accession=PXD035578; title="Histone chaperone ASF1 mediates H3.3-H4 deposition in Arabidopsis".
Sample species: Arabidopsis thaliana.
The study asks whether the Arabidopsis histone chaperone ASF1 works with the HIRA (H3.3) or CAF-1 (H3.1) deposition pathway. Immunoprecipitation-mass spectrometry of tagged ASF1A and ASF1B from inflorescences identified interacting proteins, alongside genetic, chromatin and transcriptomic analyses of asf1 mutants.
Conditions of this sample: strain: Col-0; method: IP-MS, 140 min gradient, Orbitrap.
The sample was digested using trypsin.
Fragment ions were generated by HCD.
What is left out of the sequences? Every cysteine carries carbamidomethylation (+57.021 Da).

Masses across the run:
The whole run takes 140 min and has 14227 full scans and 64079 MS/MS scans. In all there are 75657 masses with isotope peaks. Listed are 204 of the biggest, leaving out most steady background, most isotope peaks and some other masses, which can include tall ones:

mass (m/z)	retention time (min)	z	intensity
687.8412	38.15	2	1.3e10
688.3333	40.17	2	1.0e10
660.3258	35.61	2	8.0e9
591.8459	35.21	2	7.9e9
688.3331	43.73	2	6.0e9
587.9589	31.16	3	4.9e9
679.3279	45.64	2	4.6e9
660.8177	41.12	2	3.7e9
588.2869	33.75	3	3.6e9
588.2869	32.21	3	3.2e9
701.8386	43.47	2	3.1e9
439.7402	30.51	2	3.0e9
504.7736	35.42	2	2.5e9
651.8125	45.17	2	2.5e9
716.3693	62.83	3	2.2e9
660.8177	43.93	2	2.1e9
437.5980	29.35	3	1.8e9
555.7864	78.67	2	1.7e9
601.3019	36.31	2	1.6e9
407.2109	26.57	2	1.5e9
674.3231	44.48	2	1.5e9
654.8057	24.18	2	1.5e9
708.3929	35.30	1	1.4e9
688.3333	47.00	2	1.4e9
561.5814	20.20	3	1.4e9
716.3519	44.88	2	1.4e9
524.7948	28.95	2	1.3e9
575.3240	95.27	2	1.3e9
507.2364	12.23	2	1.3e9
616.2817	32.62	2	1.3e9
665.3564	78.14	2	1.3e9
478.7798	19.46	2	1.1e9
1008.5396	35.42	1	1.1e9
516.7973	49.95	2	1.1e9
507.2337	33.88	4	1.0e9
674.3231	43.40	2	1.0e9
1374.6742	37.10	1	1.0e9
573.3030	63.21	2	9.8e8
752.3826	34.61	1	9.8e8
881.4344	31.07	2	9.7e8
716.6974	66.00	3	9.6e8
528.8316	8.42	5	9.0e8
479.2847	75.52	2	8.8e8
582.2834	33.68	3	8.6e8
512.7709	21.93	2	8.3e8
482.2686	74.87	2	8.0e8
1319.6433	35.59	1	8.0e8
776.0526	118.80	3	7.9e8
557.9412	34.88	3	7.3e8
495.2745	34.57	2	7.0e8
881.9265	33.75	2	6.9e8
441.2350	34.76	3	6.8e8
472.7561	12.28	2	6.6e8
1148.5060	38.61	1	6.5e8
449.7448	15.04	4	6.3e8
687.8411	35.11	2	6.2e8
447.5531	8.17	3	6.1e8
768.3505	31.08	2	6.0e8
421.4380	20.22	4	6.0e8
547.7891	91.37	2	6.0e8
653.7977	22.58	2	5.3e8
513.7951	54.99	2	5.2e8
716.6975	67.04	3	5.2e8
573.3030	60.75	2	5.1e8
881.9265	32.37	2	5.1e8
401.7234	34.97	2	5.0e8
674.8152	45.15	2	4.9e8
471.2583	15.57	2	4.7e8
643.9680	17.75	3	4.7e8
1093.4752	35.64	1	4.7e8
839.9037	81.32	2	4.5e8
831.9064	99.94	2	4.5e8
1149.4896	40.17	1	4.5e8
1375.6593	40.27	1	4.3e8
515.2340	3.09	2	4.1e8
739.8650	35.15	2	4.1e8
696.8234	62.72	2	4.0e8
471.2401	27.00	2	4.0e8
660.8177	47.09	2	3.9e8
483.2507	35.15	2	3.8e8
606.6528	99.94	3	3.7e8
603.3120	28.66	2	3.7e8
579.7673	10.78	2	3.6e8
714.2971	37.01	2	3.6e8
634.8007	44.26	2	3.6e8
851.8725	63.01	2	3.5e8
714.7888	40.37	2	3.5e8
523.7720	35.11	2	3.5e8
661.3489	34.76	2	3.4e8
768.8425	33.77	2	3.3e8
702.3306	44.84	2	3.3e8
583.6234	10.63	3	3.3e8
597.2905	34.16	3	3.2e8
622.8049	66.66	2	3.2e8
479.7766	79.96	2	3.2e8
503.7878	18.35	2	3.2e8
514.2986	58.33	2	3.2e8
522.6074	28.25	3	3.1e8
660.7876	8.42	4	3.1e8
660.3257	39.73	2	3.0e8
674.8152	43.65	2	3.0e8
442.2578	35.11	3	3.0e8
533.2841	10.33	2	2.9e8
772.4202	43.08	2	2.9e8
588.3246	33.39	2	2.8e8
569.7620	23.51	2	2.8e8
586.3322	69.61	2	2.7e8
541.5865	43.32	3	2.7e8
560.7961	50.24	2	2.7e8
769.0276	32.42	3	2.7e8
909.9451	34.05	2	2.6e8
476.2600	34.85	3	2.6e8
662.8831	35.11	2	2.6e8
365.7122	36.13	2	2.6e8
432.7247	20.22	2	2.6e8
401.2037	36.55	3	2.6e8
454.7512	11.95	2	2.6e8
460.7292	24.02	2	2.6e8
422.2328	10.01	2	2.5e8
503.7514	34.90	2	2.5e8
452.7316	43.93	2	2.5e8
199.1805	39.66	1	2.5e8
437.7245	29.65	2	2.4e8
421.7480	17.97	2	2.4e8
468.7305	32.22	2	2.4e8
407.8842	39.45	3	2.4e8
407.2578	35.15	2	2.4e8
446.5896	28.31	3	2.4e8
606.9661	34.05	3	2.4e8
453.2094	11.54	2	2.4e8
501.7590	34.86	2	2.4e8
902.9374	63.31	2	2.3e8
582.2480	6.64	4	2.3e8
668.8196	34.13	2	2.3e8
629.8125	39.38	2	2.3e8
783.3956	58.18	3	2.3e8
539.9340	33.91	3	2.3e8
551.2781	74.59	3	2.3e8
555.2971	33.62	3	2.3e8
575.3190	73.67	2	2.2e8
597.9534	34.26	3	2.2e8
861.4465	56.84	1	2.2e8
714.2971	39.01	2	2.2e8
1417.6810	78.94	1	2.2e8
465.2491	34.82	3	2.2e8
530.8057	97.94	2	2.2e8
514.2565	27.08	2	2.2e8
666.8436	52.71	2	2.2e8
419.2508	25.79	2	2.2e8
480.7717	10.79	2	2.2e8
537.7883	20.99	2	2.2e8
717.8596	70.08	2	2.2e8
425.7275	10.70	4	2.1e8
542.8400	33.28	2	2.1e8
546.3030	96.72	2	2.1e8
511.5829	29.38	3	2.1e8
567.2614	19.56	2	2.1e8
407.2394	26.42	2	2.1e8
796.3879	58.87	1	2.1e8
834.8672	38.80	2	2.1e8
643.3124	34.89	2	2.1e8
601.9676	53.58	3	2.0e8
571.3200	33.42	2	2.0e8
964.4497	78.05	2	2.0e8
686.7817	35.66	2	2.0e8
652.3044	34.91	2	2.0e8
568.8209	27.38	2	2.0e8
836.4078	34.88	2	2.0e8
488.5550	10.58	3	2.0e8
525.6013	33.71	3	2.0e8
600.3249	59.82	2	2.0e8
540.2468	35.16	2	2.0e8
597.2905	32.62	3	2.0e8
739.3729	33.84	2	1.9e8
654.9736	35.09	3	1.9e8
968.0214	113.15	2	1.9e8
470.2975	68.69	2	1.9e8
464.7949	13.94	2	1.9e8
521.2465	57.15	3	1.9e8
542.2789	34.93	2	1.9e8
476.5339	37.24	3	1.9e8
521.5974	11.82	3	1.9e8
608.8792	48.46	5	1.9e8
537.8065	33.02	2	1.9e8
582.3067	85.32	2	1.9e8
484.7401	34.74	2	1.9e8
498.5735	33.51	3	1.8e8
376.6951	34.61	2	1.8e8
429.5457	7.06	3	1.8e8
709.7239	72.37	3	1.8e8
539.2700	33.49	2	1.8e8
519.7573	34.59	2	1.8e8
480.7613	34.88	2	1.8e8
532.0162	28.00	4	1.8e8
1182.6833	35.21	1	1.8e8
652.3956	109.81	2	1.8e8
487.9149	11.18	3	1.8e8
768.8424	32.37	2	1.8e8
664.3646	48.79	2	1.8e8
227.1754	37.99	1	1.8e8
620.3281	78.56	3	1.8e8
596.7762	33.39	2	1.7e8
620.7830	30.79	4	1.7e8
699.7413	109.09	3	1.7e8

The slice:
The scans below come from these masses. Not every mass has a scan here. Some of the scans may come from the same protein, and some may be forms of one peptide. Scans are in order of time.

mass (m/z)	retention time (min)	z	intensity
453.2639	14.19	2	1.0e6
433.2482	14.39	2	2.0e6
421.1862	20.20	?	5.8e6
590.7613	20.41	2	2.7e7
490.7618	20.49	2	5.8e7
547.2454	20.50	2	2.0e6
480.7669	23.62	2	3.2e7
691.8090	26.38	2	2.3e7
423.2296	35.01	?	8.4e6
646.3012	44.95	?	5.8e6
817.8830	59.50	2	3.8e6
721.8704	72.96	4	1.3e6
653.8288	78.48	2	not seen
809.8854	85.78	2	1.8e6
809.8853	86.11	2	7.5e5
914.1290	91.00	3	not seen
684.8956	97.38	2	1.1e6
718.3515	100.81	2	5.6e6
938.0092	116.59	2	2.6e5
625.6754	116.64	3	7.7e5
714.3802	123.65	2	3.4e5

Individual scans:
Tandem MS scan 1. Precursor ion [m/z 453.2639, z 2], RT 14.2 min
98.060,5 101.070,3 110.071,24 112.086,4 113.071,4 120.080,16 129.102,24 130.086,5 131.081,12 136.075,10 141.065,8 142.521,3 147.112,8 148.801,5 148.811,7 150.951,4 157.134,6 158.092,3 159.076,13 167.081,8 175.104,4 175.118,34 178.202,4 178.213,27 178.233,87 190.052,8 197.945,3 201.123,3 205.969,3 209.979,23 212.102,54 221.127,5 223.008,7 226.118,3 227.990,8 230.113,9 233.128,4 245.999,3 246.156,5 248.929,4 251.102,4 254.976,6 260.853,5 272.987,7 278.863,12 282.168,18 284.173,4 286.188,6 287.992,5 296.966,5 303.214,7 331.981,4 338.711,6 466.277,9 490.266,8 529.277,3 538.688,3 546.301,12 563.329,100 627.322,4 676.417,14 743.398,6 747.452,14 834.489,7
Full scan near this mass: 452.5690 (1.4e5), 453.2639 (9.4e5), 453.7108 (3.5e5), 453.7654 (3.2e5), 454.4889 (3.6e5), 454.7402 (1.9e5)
Candidates, best first:
- ASALPYKR (prob. 99%)
Protein: Small ribosomal subunit protein uS15y (RPS13B, P59224) (or a close relative)
Peaks accounted for: 112.09 immonium R-17; 131.08 a2; 136.08 immonium Y; 141.07 b2-18; 158.09 y1-17; 159.08 b2; 175.12 y1; 212.10 b3-18; 230.11 b3; 282.17 y4(2+); 286.19 y2-17; 303.21 y2; 338.71 y5(2+); 466.28 y3; 546.30 y4-17; 563.33 y4; 676.42 y5; 747.45 y6; 834.49 y7

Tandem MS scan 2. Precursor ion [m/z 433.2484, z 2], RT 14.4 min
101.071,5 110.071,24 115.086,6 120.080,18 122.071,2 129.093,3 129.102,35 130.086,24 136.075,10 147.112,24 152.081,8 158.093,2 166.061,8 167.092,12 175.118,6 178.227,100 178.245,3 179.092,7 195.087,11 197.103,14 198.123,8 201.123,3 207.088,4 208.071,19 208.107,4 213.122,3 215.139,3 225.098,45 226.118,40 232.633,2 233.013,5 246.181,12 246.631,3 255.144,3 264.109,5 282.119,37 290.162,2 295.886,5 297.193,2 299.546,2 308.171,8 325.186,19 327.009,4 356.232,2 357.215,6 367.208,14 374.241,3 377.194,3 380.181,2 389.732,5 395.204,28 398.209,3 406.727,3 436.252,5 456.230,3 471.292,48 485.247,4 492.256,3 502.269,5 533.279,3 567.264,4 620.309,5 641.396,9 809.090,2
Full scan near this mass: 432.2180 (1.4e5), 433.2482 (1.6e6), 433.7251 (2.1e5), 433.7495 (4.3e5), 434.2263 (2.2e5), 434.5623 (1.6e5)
Candidates, best first:
- SHGIPQVK (prob. 99%)
Protein: Small ribosomal subunit protein uS15y (RPS13B, P59224) (or a close relative)
Peaks accounted for: 101.07 immonium Q; 110.07 immonium H; 129.10 y1-18; 130.09 y1-17; 147.11 y1; 167.09 HG-28 internal; 195.09 HG internal; 197.10 a2; 198.12 PQ-28 internal; 207.09 b2-18; 225.10 b2; 226.12 PQ internal; 246.18 y2; 246.63 b5(2+); 264.11 b3-18; 282.12 b3; 308.17 HGI internal; 325.19 PQV internal; 357.22 y3-17; 367.21 a4; 374.24 y3; 377.19 b4-18; 389.73 y7(2+); 395.20 b4; 471.29 y4; 492.26 b5; 620.31 b6; 641.40 y6

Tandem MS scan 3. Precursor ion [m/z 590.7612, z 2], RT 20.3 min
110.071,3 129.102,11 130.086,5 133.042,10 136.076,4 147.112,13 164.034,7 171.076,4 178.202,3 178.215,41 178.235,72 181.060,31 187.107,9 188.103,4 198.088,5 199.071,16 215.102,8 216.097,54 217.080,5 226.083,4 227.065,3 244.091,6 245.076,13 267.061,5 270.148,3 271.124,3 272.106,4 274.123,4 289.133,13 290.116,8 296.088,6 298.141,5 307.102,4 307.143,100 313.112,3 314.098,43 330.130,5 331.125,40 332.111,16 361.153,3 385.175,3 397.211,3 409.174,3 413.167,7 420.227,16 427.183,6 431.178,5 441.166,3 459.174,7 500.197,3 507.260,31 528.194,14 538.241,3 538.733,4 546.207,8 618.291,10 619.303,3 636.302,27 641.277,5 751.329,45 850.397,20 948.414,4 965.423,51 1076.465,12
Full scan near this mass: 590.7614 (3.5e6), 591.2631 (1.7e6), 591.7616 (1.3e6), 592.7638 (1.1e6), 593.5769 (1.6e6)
Candidates, best first:
- SQDVDESICK (prob. 99%)
Protein: Small ribosomal subunit protein uS15y (RPS13B, P59224)
Peaks accounted for: 129.10 y1-18; 130.09 y1-17; 133.04 immonium C(cam); 147.11 y1; 187.11 DV-28 internal; 188.10 a2; 198.09 b2-18; 199.07 b2-17; 215.10 DV internal; 216.10 b2; 217.08 ES internal; 227.07 DE-18 internal; 244.09 QD internal; 245.08 DE internal; 274.12 IC internal; 289.13 y2-18; 290.12 y2-17; 307.14 y2; 313.11 b3-18; 314.10 b3-17; 330.13 DVD internal; 331.13 b3; 332.11 DES internal; 361.15 SIC internal; 413.17 b4-17; 420.23 y3; 431.18 VDES internal; 459.17 DVDE internal; 507.26 y4; 528.19 b5-17; 538.24 y9-18(2+); 538.73 y9-17(2+); 618.29 y5-18; 636.30 y5; 751.33 y6; 850.40 y7; 965.42 y8; 1076.47 y9-17

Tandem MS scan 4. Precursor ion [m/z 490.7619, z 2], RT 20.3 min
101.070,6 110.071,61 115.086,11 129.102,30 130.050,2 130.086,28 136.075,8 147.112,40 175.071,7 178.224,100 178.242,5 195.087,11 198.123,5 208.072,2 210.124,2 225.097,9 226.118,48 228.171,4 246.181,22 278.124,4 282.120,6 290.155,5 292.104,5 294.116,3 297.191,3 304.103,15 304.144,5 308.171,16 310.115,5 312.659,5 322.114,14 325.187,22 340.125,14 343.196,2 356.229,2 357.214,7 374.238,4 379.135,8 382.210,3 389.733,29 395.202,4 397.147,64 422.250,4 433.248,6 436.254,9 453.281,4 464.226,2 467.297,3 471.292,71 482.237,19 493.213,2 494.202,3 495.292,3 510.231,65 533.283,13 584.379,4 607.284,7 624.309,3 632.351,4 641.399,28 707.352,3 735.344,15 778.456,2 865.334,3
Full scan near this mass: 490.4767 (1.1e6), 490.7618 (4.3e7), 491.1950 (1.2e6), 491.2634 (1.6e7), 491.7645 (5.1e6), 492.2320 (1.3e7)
Relative to scan 2, this peptide measures about 115.03 Da heavier. Shared peaks include scan 2's y1, y2, y3, y4, y6 and y7(2+). Moved by the same mass, divided by the ion's charge: scan 2's b2 to 340.13 (b3 here), b3 to 397.15 (b4 here), b4 to 510.23 (b5 here), b5 to 607.28 (b6 here), b5(2+) to 304.14 (b6(2+) here).
Candidates, best first:
- DSHGIPQVK (prob. 99%)
Protein: Small ribosomal subunit protein uS15y (RPS13B, P59224) (or a close relative)
Peaks accounted for: 101.07 immonium Q; 110.07 immonium H; 129.10 y1-18; 130.09 y1-17; 147.11 y1; 175.07 a2; 195.09 HG internal; 198.12 PQ-28 internal; 225.10 SH internal; 226.12 PQ internal; 228.17 y2-18; 246.18 y2; 282.12 SHG internal; 304.14 b6(2+); 308.17 HGI internal; 322.11 b3-18; 325.19 PQV internal; 340.13 b3; 356.23 y3-18; 357.21 y3-17; 374.24 y3; 379.14 b4-18; 389.73 y7(2+); 395.20 SHGI internal; 397.15 b4; 433.25 y8(2+); 453.28 y4-18; 471.29 y4; 482.24 a5; 510.23 b5; 584.38 y5; 607.28 b6; 641.40 y6; 735.34 b7; 778.46 y7

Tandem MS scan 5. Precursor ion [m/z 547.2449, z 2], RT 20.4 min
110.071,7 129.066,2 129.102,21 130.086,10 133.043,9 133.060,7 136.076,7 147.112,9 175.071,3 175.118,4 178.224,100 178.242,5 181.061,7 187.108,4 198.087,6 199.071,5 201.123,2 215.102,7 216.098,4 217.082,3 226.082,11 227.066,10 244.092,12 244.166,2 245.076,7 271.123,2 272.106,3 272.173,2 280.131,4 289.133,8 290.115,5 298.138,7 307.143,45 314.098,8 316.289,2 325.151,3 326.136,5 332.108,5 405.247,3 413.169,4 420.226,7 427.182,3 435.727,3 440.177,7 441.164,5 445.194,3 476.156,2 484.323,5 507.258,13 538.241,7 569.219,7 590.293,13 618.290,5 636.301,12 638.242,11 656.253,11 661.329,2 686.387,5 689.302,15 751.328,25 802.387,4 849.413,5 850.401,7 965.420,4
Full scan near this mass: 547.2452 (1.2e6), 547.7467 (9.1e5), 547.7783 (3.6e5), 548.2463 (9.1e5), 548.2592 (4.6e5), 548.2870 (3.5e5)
Against scan 3, this peptide measures about 87.03 Da lighter. Shared peaks include scan 3's y1, y2, y3, y4, y5, y6, y7 and y8. Moved by the same mass: scan 3's b3 to 244.09 (b2 here).
Candidates, best first:
- QDVDESICK (prob. 99%)
Protein: Small ribosomal subunit protein uS15y (RPS13B, P59224) (or a close relative)
Peaks accounted for: 129.10 y1-18; 130.09 y1-17; 133.04 immonium C(cam); 147.11 y1; 187.11 DV-28 internal; 199.07 ES-18 internal; 201.12 SI internal; 215.10 DV internal; 216.10 a2; 217.08 ES internal; 226.08 b2-18; 227.07 b2-17; 244.09 b2; 245.08 DE internal; 289.13 y2-18; 290.12 y2-17; 307.14 y2; 314.10 DES-18 internal; 325.15 b3-18; 326.14 b3-17; 332.11 DES internal; 420.23 y3; 440.18 b4-18; 441.16 b4-17; 445.19 DESI internal; 507.26 y4; 538.24 p-18(2+); 569.22 b5-18; 618.29 y5-18; 636.30 y5; 656.25 b6-18; 751.33 y6; 850.40 y7; 965.42 y8

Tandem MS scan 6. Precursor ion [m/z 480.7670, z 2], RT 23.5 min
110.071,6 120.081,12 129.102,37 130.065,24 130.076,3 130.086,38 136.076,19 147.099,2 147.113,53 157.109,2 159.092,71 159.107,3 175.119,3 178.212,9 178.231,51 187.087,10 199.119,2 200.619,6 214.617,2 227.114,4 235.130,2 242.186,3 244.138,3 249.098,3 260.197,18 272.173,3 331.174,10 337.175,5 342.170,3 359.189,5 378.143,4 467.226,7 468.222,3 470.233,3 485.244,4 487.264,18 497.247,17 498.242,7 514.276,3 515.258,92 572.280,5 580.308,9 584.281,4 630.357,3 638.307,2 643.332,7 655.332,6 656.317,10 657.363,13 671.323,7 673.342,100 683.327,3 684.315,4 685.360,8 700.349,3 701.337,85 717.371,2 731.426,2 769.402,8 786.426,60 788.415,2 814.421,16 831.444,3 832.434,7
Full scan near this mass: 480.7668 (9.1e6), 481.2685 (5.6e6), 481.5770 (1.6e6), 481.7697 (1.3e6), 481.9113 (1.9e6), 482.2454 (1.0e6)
Candidates, best first:
- RSSPSWLK (prob. 99%)
Protein: Small ribosomal subunit protein uS15y (RPS13B, P59224) (or a close relative)
Peaks accounted for: 129.10 y1-18; 130.09 y1-17; 147.11 y1; 159.09 immonium W; 214.62 b4(2+); 227.11 b2-17; 242.19 y2-18; 244.14 b2; 260.20 y2; 331.17 b3; 342.17 b6-18(2+); 487.26 a5; 497.25 b5-18; 515.26 b5; 630.36 y5; 673.34 a6; 683.33 b6-18; 684.32 b6-17; 701.34 b6; 786.43 a7; 814.42 b7

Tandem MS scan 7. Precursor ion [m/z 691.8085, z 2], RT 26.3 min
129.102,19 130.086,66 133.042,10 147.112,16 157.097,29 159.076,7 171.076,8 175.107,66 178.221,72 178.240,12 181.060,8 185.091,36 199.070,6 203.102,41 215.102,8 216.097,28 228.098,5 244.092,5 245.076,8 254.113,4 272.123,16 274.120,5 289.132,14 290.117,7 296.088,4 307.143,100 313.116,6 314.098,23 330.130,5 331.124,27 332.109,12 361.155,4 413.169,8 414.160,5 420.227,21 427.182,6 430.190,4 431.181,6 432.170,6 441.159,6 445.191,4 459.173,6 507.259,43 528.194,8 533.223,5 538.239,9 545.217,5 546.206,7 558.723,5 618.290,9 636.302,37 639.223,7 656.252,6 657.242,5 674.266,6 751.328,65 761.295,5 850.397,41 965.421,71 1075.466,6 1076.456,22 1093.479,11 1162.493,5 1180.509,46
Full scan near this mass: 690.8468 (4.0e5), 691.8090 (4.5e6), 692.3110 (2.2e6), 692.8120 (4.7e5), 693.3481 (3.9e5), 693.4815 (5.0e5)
Against scan 3, the neutral mass is about 202.09 Da heavier. Recurring here: that scan's y1, y2, y3, y4, y5, y6, y7 and y8. Moved by the same mass: scan 3's b3 to 533.22 (b5 here).
Candidates, best first:
- TTSQDVDESICK (prob. 99%)
Protein: Small ribosomal subunit protein uS15y (RPS13B, P59224)
Peaks accounted for: 129.10 y1-18; 130.09 y1-17; 133.04 immonium C(cam); 147.11 y1; 175.11 a2; 185.09 b2-18; 203.10 b2; 215.10 DV internal; 216.10 SQ internal; 244.09 QD internal; 245.08 DE internal; 272.12 b3-18; 274.12 IC internal; 289.13 y2-18; 290.12 y2-17; 307.14 y2; 313.12 SQD-18 internal; 314.10 DES-18 internal; 330.13 DVD internal; 331.12 SQD internal; 332.11 DES internal; 361.16 SIC internal; 420.23 y3; 430.19 SQDV internal; 432.17 TSQD internal; 445.19 DESI internal; 459.17 DVDE internal; 507.26 y4; 533.22 b5; 538.24 y9-18(2+); 618.29 y5-18; 636.30 y5; 751.33 y6; 850.40 y7; 965.42 y8; 1075.47 y9-18; 1093.48 y9; 1162.49 y10-18; 1180.51 y10

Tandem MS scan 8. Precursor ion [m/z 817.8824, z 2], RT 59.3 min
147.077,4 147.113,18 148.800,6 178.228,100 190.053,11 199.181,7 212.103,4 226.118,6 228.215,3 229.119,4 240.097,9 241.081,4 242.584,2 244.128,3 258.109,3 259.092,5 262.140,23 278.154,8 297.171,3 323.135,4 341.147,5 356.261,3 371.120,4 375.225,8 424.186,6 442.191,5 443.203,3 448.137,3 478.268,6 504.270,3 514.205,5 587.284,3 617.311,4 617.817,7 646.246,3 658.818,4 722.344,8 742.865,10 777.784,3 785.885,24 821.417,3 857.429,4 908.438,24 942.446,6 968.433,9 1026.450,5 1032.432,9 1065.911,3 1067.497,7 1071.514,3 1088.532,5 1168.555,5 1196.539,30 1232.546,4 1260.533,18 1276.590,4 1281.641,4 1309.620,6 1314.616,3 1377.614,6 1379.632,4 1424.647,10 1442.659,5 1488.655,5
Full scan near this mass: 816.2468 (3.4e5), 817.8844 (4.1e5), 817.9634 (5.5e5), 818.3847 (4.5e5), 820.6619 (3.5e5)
Candidates, best first:
- (ac)-M(ox)EEVAREEVEIDK (prob. 99%)
Protein: Mediator-associated protein 3 (At5g42060, Q9FHX8)
Peaks accounted for: 147.11 y1; 190.05 b1; 244.13 y2-18; 262.14 y2; 375.23 y3; 448.14 b3; 504.27 y4; 785.89 p-64(2+); 968.43 b8-64; 1032.43 b8; 1067.50 b9-64; 1196.54 b10-64; 1232.55 a10; 1260.53 b10; 1309.62 b11-64; 1424.65 b12-64; 1488.66 b12

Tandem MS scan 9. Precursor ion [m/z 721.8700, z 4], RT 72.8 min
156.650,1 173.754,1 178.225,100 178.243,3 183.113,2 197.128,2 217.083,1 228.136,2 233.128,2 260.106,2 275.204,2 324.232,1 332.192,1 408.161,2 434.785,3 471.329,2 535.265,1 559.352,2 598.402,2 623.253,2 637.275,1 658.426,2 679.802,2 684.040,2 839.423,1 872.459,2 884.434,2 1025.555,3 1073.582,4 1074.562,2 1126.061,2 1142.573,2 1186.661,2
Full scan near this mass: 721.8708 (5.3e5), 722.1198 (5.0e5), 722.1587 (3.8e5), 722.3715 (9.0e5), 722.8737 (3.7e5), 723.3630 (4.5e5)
Candidates, best first:
- INPYM(ox)SNPCHIELILSEKEEPVKK (prob. 60%)
- something else (prob. 40%)
Protein: Large ribosomal subunit protein uL22y (RPL17B, P51413) (or a close relative), if the peptide is right
Peaks accounted for: 228.14 b2; 275.20 y2; 471.33 y4; 1073.58 y9; 1186.66 y10

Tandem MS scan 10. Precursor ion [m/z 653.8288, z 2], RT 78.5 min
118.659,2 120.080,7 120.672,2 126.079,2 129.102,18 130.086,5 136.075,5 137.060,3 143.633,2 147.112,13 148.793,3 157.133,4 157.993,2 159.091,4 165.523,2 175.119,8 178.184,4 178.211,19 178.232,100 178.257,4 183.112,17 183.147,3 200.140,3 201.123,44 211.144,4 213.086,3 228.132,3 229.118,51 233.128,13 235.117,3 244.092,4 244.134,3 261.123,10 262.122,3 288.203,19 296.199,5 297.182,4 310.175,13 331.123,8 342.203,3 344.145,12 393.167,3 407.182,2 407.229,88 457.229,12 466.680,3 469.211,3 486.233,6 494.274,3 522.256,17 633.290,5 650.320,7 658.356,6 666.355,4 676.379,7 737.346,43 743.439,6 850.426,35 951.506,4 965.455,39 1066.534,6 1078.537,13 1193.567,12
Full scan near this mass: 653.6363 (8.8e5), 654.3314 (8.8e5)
Candidates, best first:
- LDLDLSQDPYK (prob. 99%)
Protein: Mediator-associated protein 3 (At5g42060, Q9FHX8)
Peaks accounted for: 129.10 y1-18; 130.09 y1-17; 136.08 immonium Y; 147.11 y1; 201.12 a2; 213.09 DP internal; 229.12 b2; 233.13 PY-28 internal; 244.09 QD internal; 261.12 PY internal; 310.18 y2; 331.12 SQD internal; 342.20 b3; 344.15 DLD internal; 407.23 y3; 457.23 b4; 522.26 y4; 633.29 y5-17; 650.32 y5; 737.35 y6; 850.43 y7; 965.46 y8; 1078.54 y9; 1193.57 y10

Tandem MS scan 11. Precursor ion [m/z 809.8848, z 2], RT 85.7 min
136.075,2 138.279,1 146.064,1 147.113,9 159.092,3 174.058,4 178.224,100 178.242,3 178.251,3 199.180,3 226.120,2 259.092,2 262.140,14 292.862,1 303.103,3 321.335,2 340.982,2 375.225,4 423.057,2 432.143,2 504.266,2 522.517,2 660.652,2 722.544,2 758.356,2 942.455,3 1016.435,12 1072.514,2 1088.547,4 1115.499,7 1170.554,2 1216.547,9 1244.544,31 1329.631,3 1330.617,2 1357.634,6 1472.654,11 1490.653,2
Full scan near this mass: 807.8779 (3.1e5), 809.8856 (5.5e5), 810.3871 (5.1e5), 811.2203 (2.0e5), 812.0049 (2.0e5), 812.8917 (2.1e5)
Compared with scan 8, the neutral mass is about 16.00 Da lighter. The peaks in common include that scan's y1, y2, y3 and y4. Moved by the same mass: scan 8's b1 to 174.06, b3 to 432.14, b8 to 1016.44, b10 to 1244.54, b12 to 1472.65.
Candidates, best first:
- (ac)-MEEVAREEVEIDK (prob. 99%)
Protein: Mediator-associated protein 3 (At5g42060, Q9FHX8)
Peaks accounted for: 146.06 a1; 147.11 y1; 174.06 b1; 259.09 EE internal; 262.14 y2; 303.10 b2; 375.23 y3; 432.14 b3; 504.27 y4; 758.36 b6; 1016.44 b8; 1088.55 y9; 1115.50 b9; 1216.55 a10; 1244.54 b10; 1329.63 a11; 1357.63 b11; 1472.65 b12

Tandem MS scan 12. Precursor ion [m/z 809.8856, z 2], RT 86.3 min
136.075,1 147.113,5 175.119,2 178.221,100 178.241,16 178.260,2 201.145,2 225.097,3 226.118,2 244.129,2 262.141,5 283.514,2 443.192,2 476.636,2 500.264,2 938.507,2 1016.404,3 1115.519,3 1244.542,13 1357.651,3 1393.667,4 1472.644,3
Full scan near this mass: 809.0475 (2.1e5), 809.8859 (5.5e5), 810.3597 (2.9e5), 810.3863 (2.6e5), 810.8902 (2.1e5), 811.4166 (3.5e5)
The same precursor as scan 11. Recurring here: that scan's b9, b10, b11, b12, y1 and y2.
Candidates, best first:
- (ac)-MEEVAREEVEIDK (prob. 90%)
Protein: Mediator-associated protein 3 (At5g42060, Q9FHX8)
Peaks accounted for: 147.11 y1; 244.13 y2-18; 262.14 y2; 500.26 y8-18(2+); 1115.52 b9; 1244.54 b10; 1357.65 b11; 1472.64 b12

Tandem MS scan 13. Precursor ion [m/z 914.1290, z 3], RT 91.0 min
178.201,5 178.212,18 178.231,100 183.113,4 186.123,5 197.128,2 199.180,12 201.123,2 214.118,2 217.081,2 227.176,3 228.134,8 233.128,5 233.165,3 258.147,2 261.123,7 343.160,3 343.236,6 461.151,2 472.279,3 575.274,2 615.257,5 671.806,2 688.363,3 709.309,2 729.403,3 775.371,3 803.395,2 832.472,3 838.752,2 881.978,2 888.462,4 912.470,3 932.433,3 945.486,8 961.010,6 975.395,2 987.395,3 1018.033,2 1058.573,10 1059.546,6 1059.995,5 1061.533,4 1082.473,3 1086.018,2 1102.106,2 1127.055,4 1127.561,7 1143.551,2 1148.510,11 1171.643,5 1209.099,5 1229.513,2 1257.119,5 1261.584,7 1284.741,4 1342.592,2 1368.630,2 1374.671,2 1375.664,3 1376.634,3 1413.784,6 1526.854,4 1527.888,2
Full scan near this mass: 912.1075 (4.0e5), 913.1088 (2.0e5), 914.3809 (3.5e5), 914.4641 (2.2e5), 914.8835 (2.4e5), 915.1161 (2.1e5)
Candidates, best first:
- INPYMSNPCHIELILSEKEEPVK (prob. 99%)
Protein: Large ribosomal subunit protein uL22y (RPL17B, P51413) (or a close relative)
Peaks accounted for: 228.13 b2; 343.24 y3; 472.28 y4; 729.40 y6; 832.47 y14(2+); 912.47 y15(2+); 945.49 y8; 961.01 y16(2+); 1018.03 y17(2+); 1058.57 y9; 1061.53 y18(2+); 1127.06 y19(2+); 1127.56 y19(2+) 13C; 1171.64 y10; 1257.12 y21(2+); 1284.74 y11; 1413.78 y12; 1526.85 y13

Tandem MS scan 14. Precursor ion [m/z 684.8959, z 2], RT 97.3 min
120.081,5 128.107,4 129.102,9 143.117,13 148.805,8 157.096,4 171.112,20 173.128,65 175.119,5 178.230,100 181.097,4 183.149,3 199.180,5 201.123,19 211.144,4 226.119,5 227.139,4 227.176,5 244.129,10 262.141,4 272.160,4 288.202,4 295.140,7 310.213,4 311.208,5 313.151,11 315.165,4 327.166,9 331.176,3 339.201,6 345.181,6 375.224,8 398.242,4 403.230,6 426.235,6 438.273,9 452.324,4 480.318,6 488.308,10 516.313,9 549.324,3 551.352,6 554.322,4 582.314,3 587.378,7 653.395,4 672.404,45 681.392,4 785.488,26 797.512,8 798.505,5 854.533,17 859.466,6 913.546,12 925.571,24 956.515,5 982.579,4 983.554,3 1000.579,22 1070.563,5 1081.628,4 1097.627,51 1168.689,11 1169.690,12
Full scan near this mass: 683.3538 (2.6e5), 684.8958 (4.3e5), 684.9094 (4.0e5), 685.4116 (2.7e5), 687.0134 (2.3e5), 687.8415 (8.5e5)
Candidates, best first:
- GLTPSQIGVILRD (prob. 99%)
Protein: Small ribosomal subunit protein uS15y (RPS13B, P59224) (or a close relative)
Peaks accounted for: 143.12 a2; 171.11 b2; 272.16 b3; 295.14 PSQ-18 internal; 313.15 PSQ internal; 398.24 QIGV internal; 403.23 y3; 426.24 PSQI internal; 516.31 y4; 549.32 y10(2+); 672.40 y6; 785.49 y7; 913.55 y8; 983.55 y9-17; 1000.58 y9; 1097.63 y10

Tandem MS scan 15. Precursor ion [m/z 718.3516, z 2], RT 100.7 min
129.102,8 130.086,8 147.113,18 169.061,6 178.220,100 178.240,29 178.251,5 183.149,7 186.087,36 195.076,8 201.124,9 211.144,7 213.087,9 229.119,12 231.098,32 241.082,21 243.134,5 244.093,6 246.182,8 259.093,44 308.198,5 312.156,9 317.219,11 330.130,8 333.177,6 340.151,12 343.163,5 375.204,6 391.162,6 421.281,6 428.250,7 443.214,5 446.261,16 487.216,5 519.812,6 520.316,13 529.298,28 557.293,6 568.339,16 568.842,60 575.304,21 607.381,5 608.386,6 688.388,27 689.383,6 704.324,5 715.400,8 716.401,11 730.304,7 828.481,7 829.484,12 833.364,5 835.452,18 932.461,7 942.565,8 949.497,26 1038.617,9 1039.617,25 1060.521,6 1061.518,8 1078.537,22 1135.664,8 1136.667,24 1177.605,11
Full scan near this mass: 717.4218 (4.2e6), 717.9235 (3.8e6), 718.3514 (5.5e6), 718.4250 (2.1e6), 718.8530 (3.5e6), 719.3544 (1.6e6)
Candidates, best first:
- EEVENFLEEAVK (prob. 99%)
Protein: Mediator-associated protein 3 (At5g42060, Q9FHX8)
Peaks accounted for: 129.10 y1-18; 130.09 y1-17; 147.11 y1; 231.10 a2; 241.08 b2-18; 246.18 y2; 259.09 b2; 317.22 y3; 330.13 EEA internal; 340.15 b3-18; 343.16 VEN internal; 375.20 NFL internal; 391.16 ENF internal; 428.25 y4-18; 443.21 LEEA internal; 446.26 y4; 557.29 y5-18; 575.30 y5; 688.39 y6; 730.30 b6-18; 835.45 y7; 949.50 y8; 1061.52 y9-17; 1078.54 y9; 1177.61 y10

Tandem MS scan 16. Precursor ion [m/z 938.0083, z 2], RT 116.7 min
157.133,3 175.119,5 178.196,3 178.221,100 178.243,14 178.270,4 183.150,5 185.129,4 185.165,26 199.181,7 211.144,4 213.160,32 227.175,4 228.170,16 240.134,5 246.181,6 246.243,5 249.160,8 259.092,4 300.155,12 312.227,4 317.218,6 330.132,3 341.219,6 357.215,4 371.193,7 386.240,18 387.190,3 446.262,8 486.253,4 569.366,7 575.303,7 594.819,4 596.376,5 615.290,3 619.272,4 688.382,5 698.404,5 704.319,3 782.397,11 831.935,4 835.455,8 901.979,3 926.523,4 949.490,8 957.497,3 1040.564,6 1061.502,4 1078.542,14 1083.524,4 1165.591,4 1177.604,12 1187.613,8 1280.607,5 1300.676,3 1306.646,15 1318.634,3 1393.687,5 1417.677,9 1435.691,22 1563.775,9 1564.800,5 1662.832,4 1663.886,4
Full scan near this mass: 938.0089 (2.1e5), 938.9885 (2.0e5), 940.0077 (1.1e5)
Relative to scan 15, this peptide measures about 439.31 Da heavier. The peaks in common include scan 15's y3, y4, y5, y6, y7, y8, y9 and y10. Moved by the same mass: that scan's b2 to 698.40 (b6 here).
Candidates, best first:
- VIVKEEVENFLEEAVK (prob. 99%)
Protein: Mediator-associated protein 3 (At5g42060, Q9FHX8)
Peaks accounted for: 185.17 a2; 213.16 b2; 228.17 y2-18; 246.18 y2; 259.09 EE internal; 300.16 EAV internal; 312.23 b3; 317.22 y3; 330.13 EEA internal; 357.22 VKE internal; 387.19 KEE internal; 446.26 y4; 486.25 VKEE internal; 569.37 b5; 575.30 y5; 688.38 y6; 698.40 b6; 782.40 y13(2+); 831.94 y14(2+); 835.46 y7; 926.52 b8; 949.49 y8; 1040.56 b9; 1061.50 y9-17; 1078.54 y9; 1177.60 y10; 1187.61 b10; 1306.65 y11; 1417.68 y12-18; 1435.69 y12; 1563.78 y13; 1662.83 y14

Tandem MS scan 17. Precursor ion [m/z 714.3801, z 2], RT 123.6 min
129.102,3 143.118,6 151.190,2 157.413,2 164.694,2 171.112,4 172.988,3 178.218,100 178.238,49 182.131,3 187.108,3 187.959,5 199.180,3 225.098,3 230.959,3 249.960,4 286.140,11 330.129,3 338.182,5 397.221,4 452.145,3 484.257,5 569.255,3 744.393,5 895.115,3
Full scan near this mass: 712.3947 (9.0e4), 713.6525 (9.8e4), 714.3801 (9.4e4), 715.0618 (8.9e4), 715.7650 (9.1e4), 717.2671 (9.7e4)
Candidates, best first:
- GLDVDALFISHIQ (prob. 80%)
- something else (prob. 20%)
Protein: Large ribosomal subunit protein uL22y (RPL17B, P51413) (or a close relative), if the peptide is right
Peaks accounted for: 143.12 a2; 171.11 b2; 286.14 b3; 397.22 y3; 484.26 y4; 744.39 y6

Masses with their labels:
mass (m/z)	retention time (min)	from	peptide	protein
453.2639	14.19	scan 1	ASALPYKR	RPS13B (or a close relative)
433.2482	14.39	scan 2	SHGIPQVK	RPS13B (or a close relative)
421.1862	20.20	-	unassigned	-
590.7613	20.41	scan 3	SQDVDESICK	RPS13B
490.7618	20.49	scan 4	DSHGIPQVK	RPS13B (or a close relative)
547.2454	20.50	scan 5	QDVDESICK	RPS13B (or a close relative)
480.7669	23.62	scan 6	RSSPSWLK	RPS13B (or a close relative)
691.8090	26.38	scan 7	TTSQDVDESICK	RPS13B
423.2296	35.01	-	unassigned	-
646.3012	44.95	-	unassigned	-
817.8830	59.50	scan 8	(ac)-M(ox)EEVAREEVEIDK	At5g42060
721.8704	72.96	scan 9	INPYM(ox)SNPCHIELILSEKEEPVKK (uncertain)	RPL17B (or a close relative), if the peptide is right
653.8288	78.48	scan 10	LDLDLSQDPYK	At5g42060
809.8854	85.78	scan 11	(ac)-MEEVAREEVEIDK	At5g42060
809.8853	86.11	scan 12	(ac)-MEEVAREEVEIDK	At5g42060
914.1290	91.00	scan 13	INPYMSNPCHIELILSEKEEPVK	RPL17B (or a close relative)
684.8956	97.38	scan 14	GLTPSQIGVILRD	RPS13B (or a close relative)
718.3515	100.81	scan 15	EEVENFLEEAVK	At5g42060
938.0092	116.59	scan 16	VIVKEEVENFLEEAVK	At5g42060
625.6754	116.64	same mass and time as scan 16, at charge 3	VIVKEEVENFLEEAVK	At5g42060
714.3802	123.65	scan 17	GLDVDALFISHIQ (uncertain)	RPL17B (or a close relative), if the peptide is right

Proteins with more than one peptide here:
- Scans 1, 2, 3, 4, 5, 6, 7 and 14: 8 peptides of Small ribosomal subunit protein uS15y (RPS13B, P59224). These scans cover residues 13-39 and 44-64 of its 151 residues. 6 of the peptides could also come from a close relative.
- Scans 8, 10, 11, 12, 15 and 16: 4 peptides of Mediator-associated protein 3 (At5g42060, Q9FHX8). These scans cover residues 1-13 and 48-74 of its 92 residues.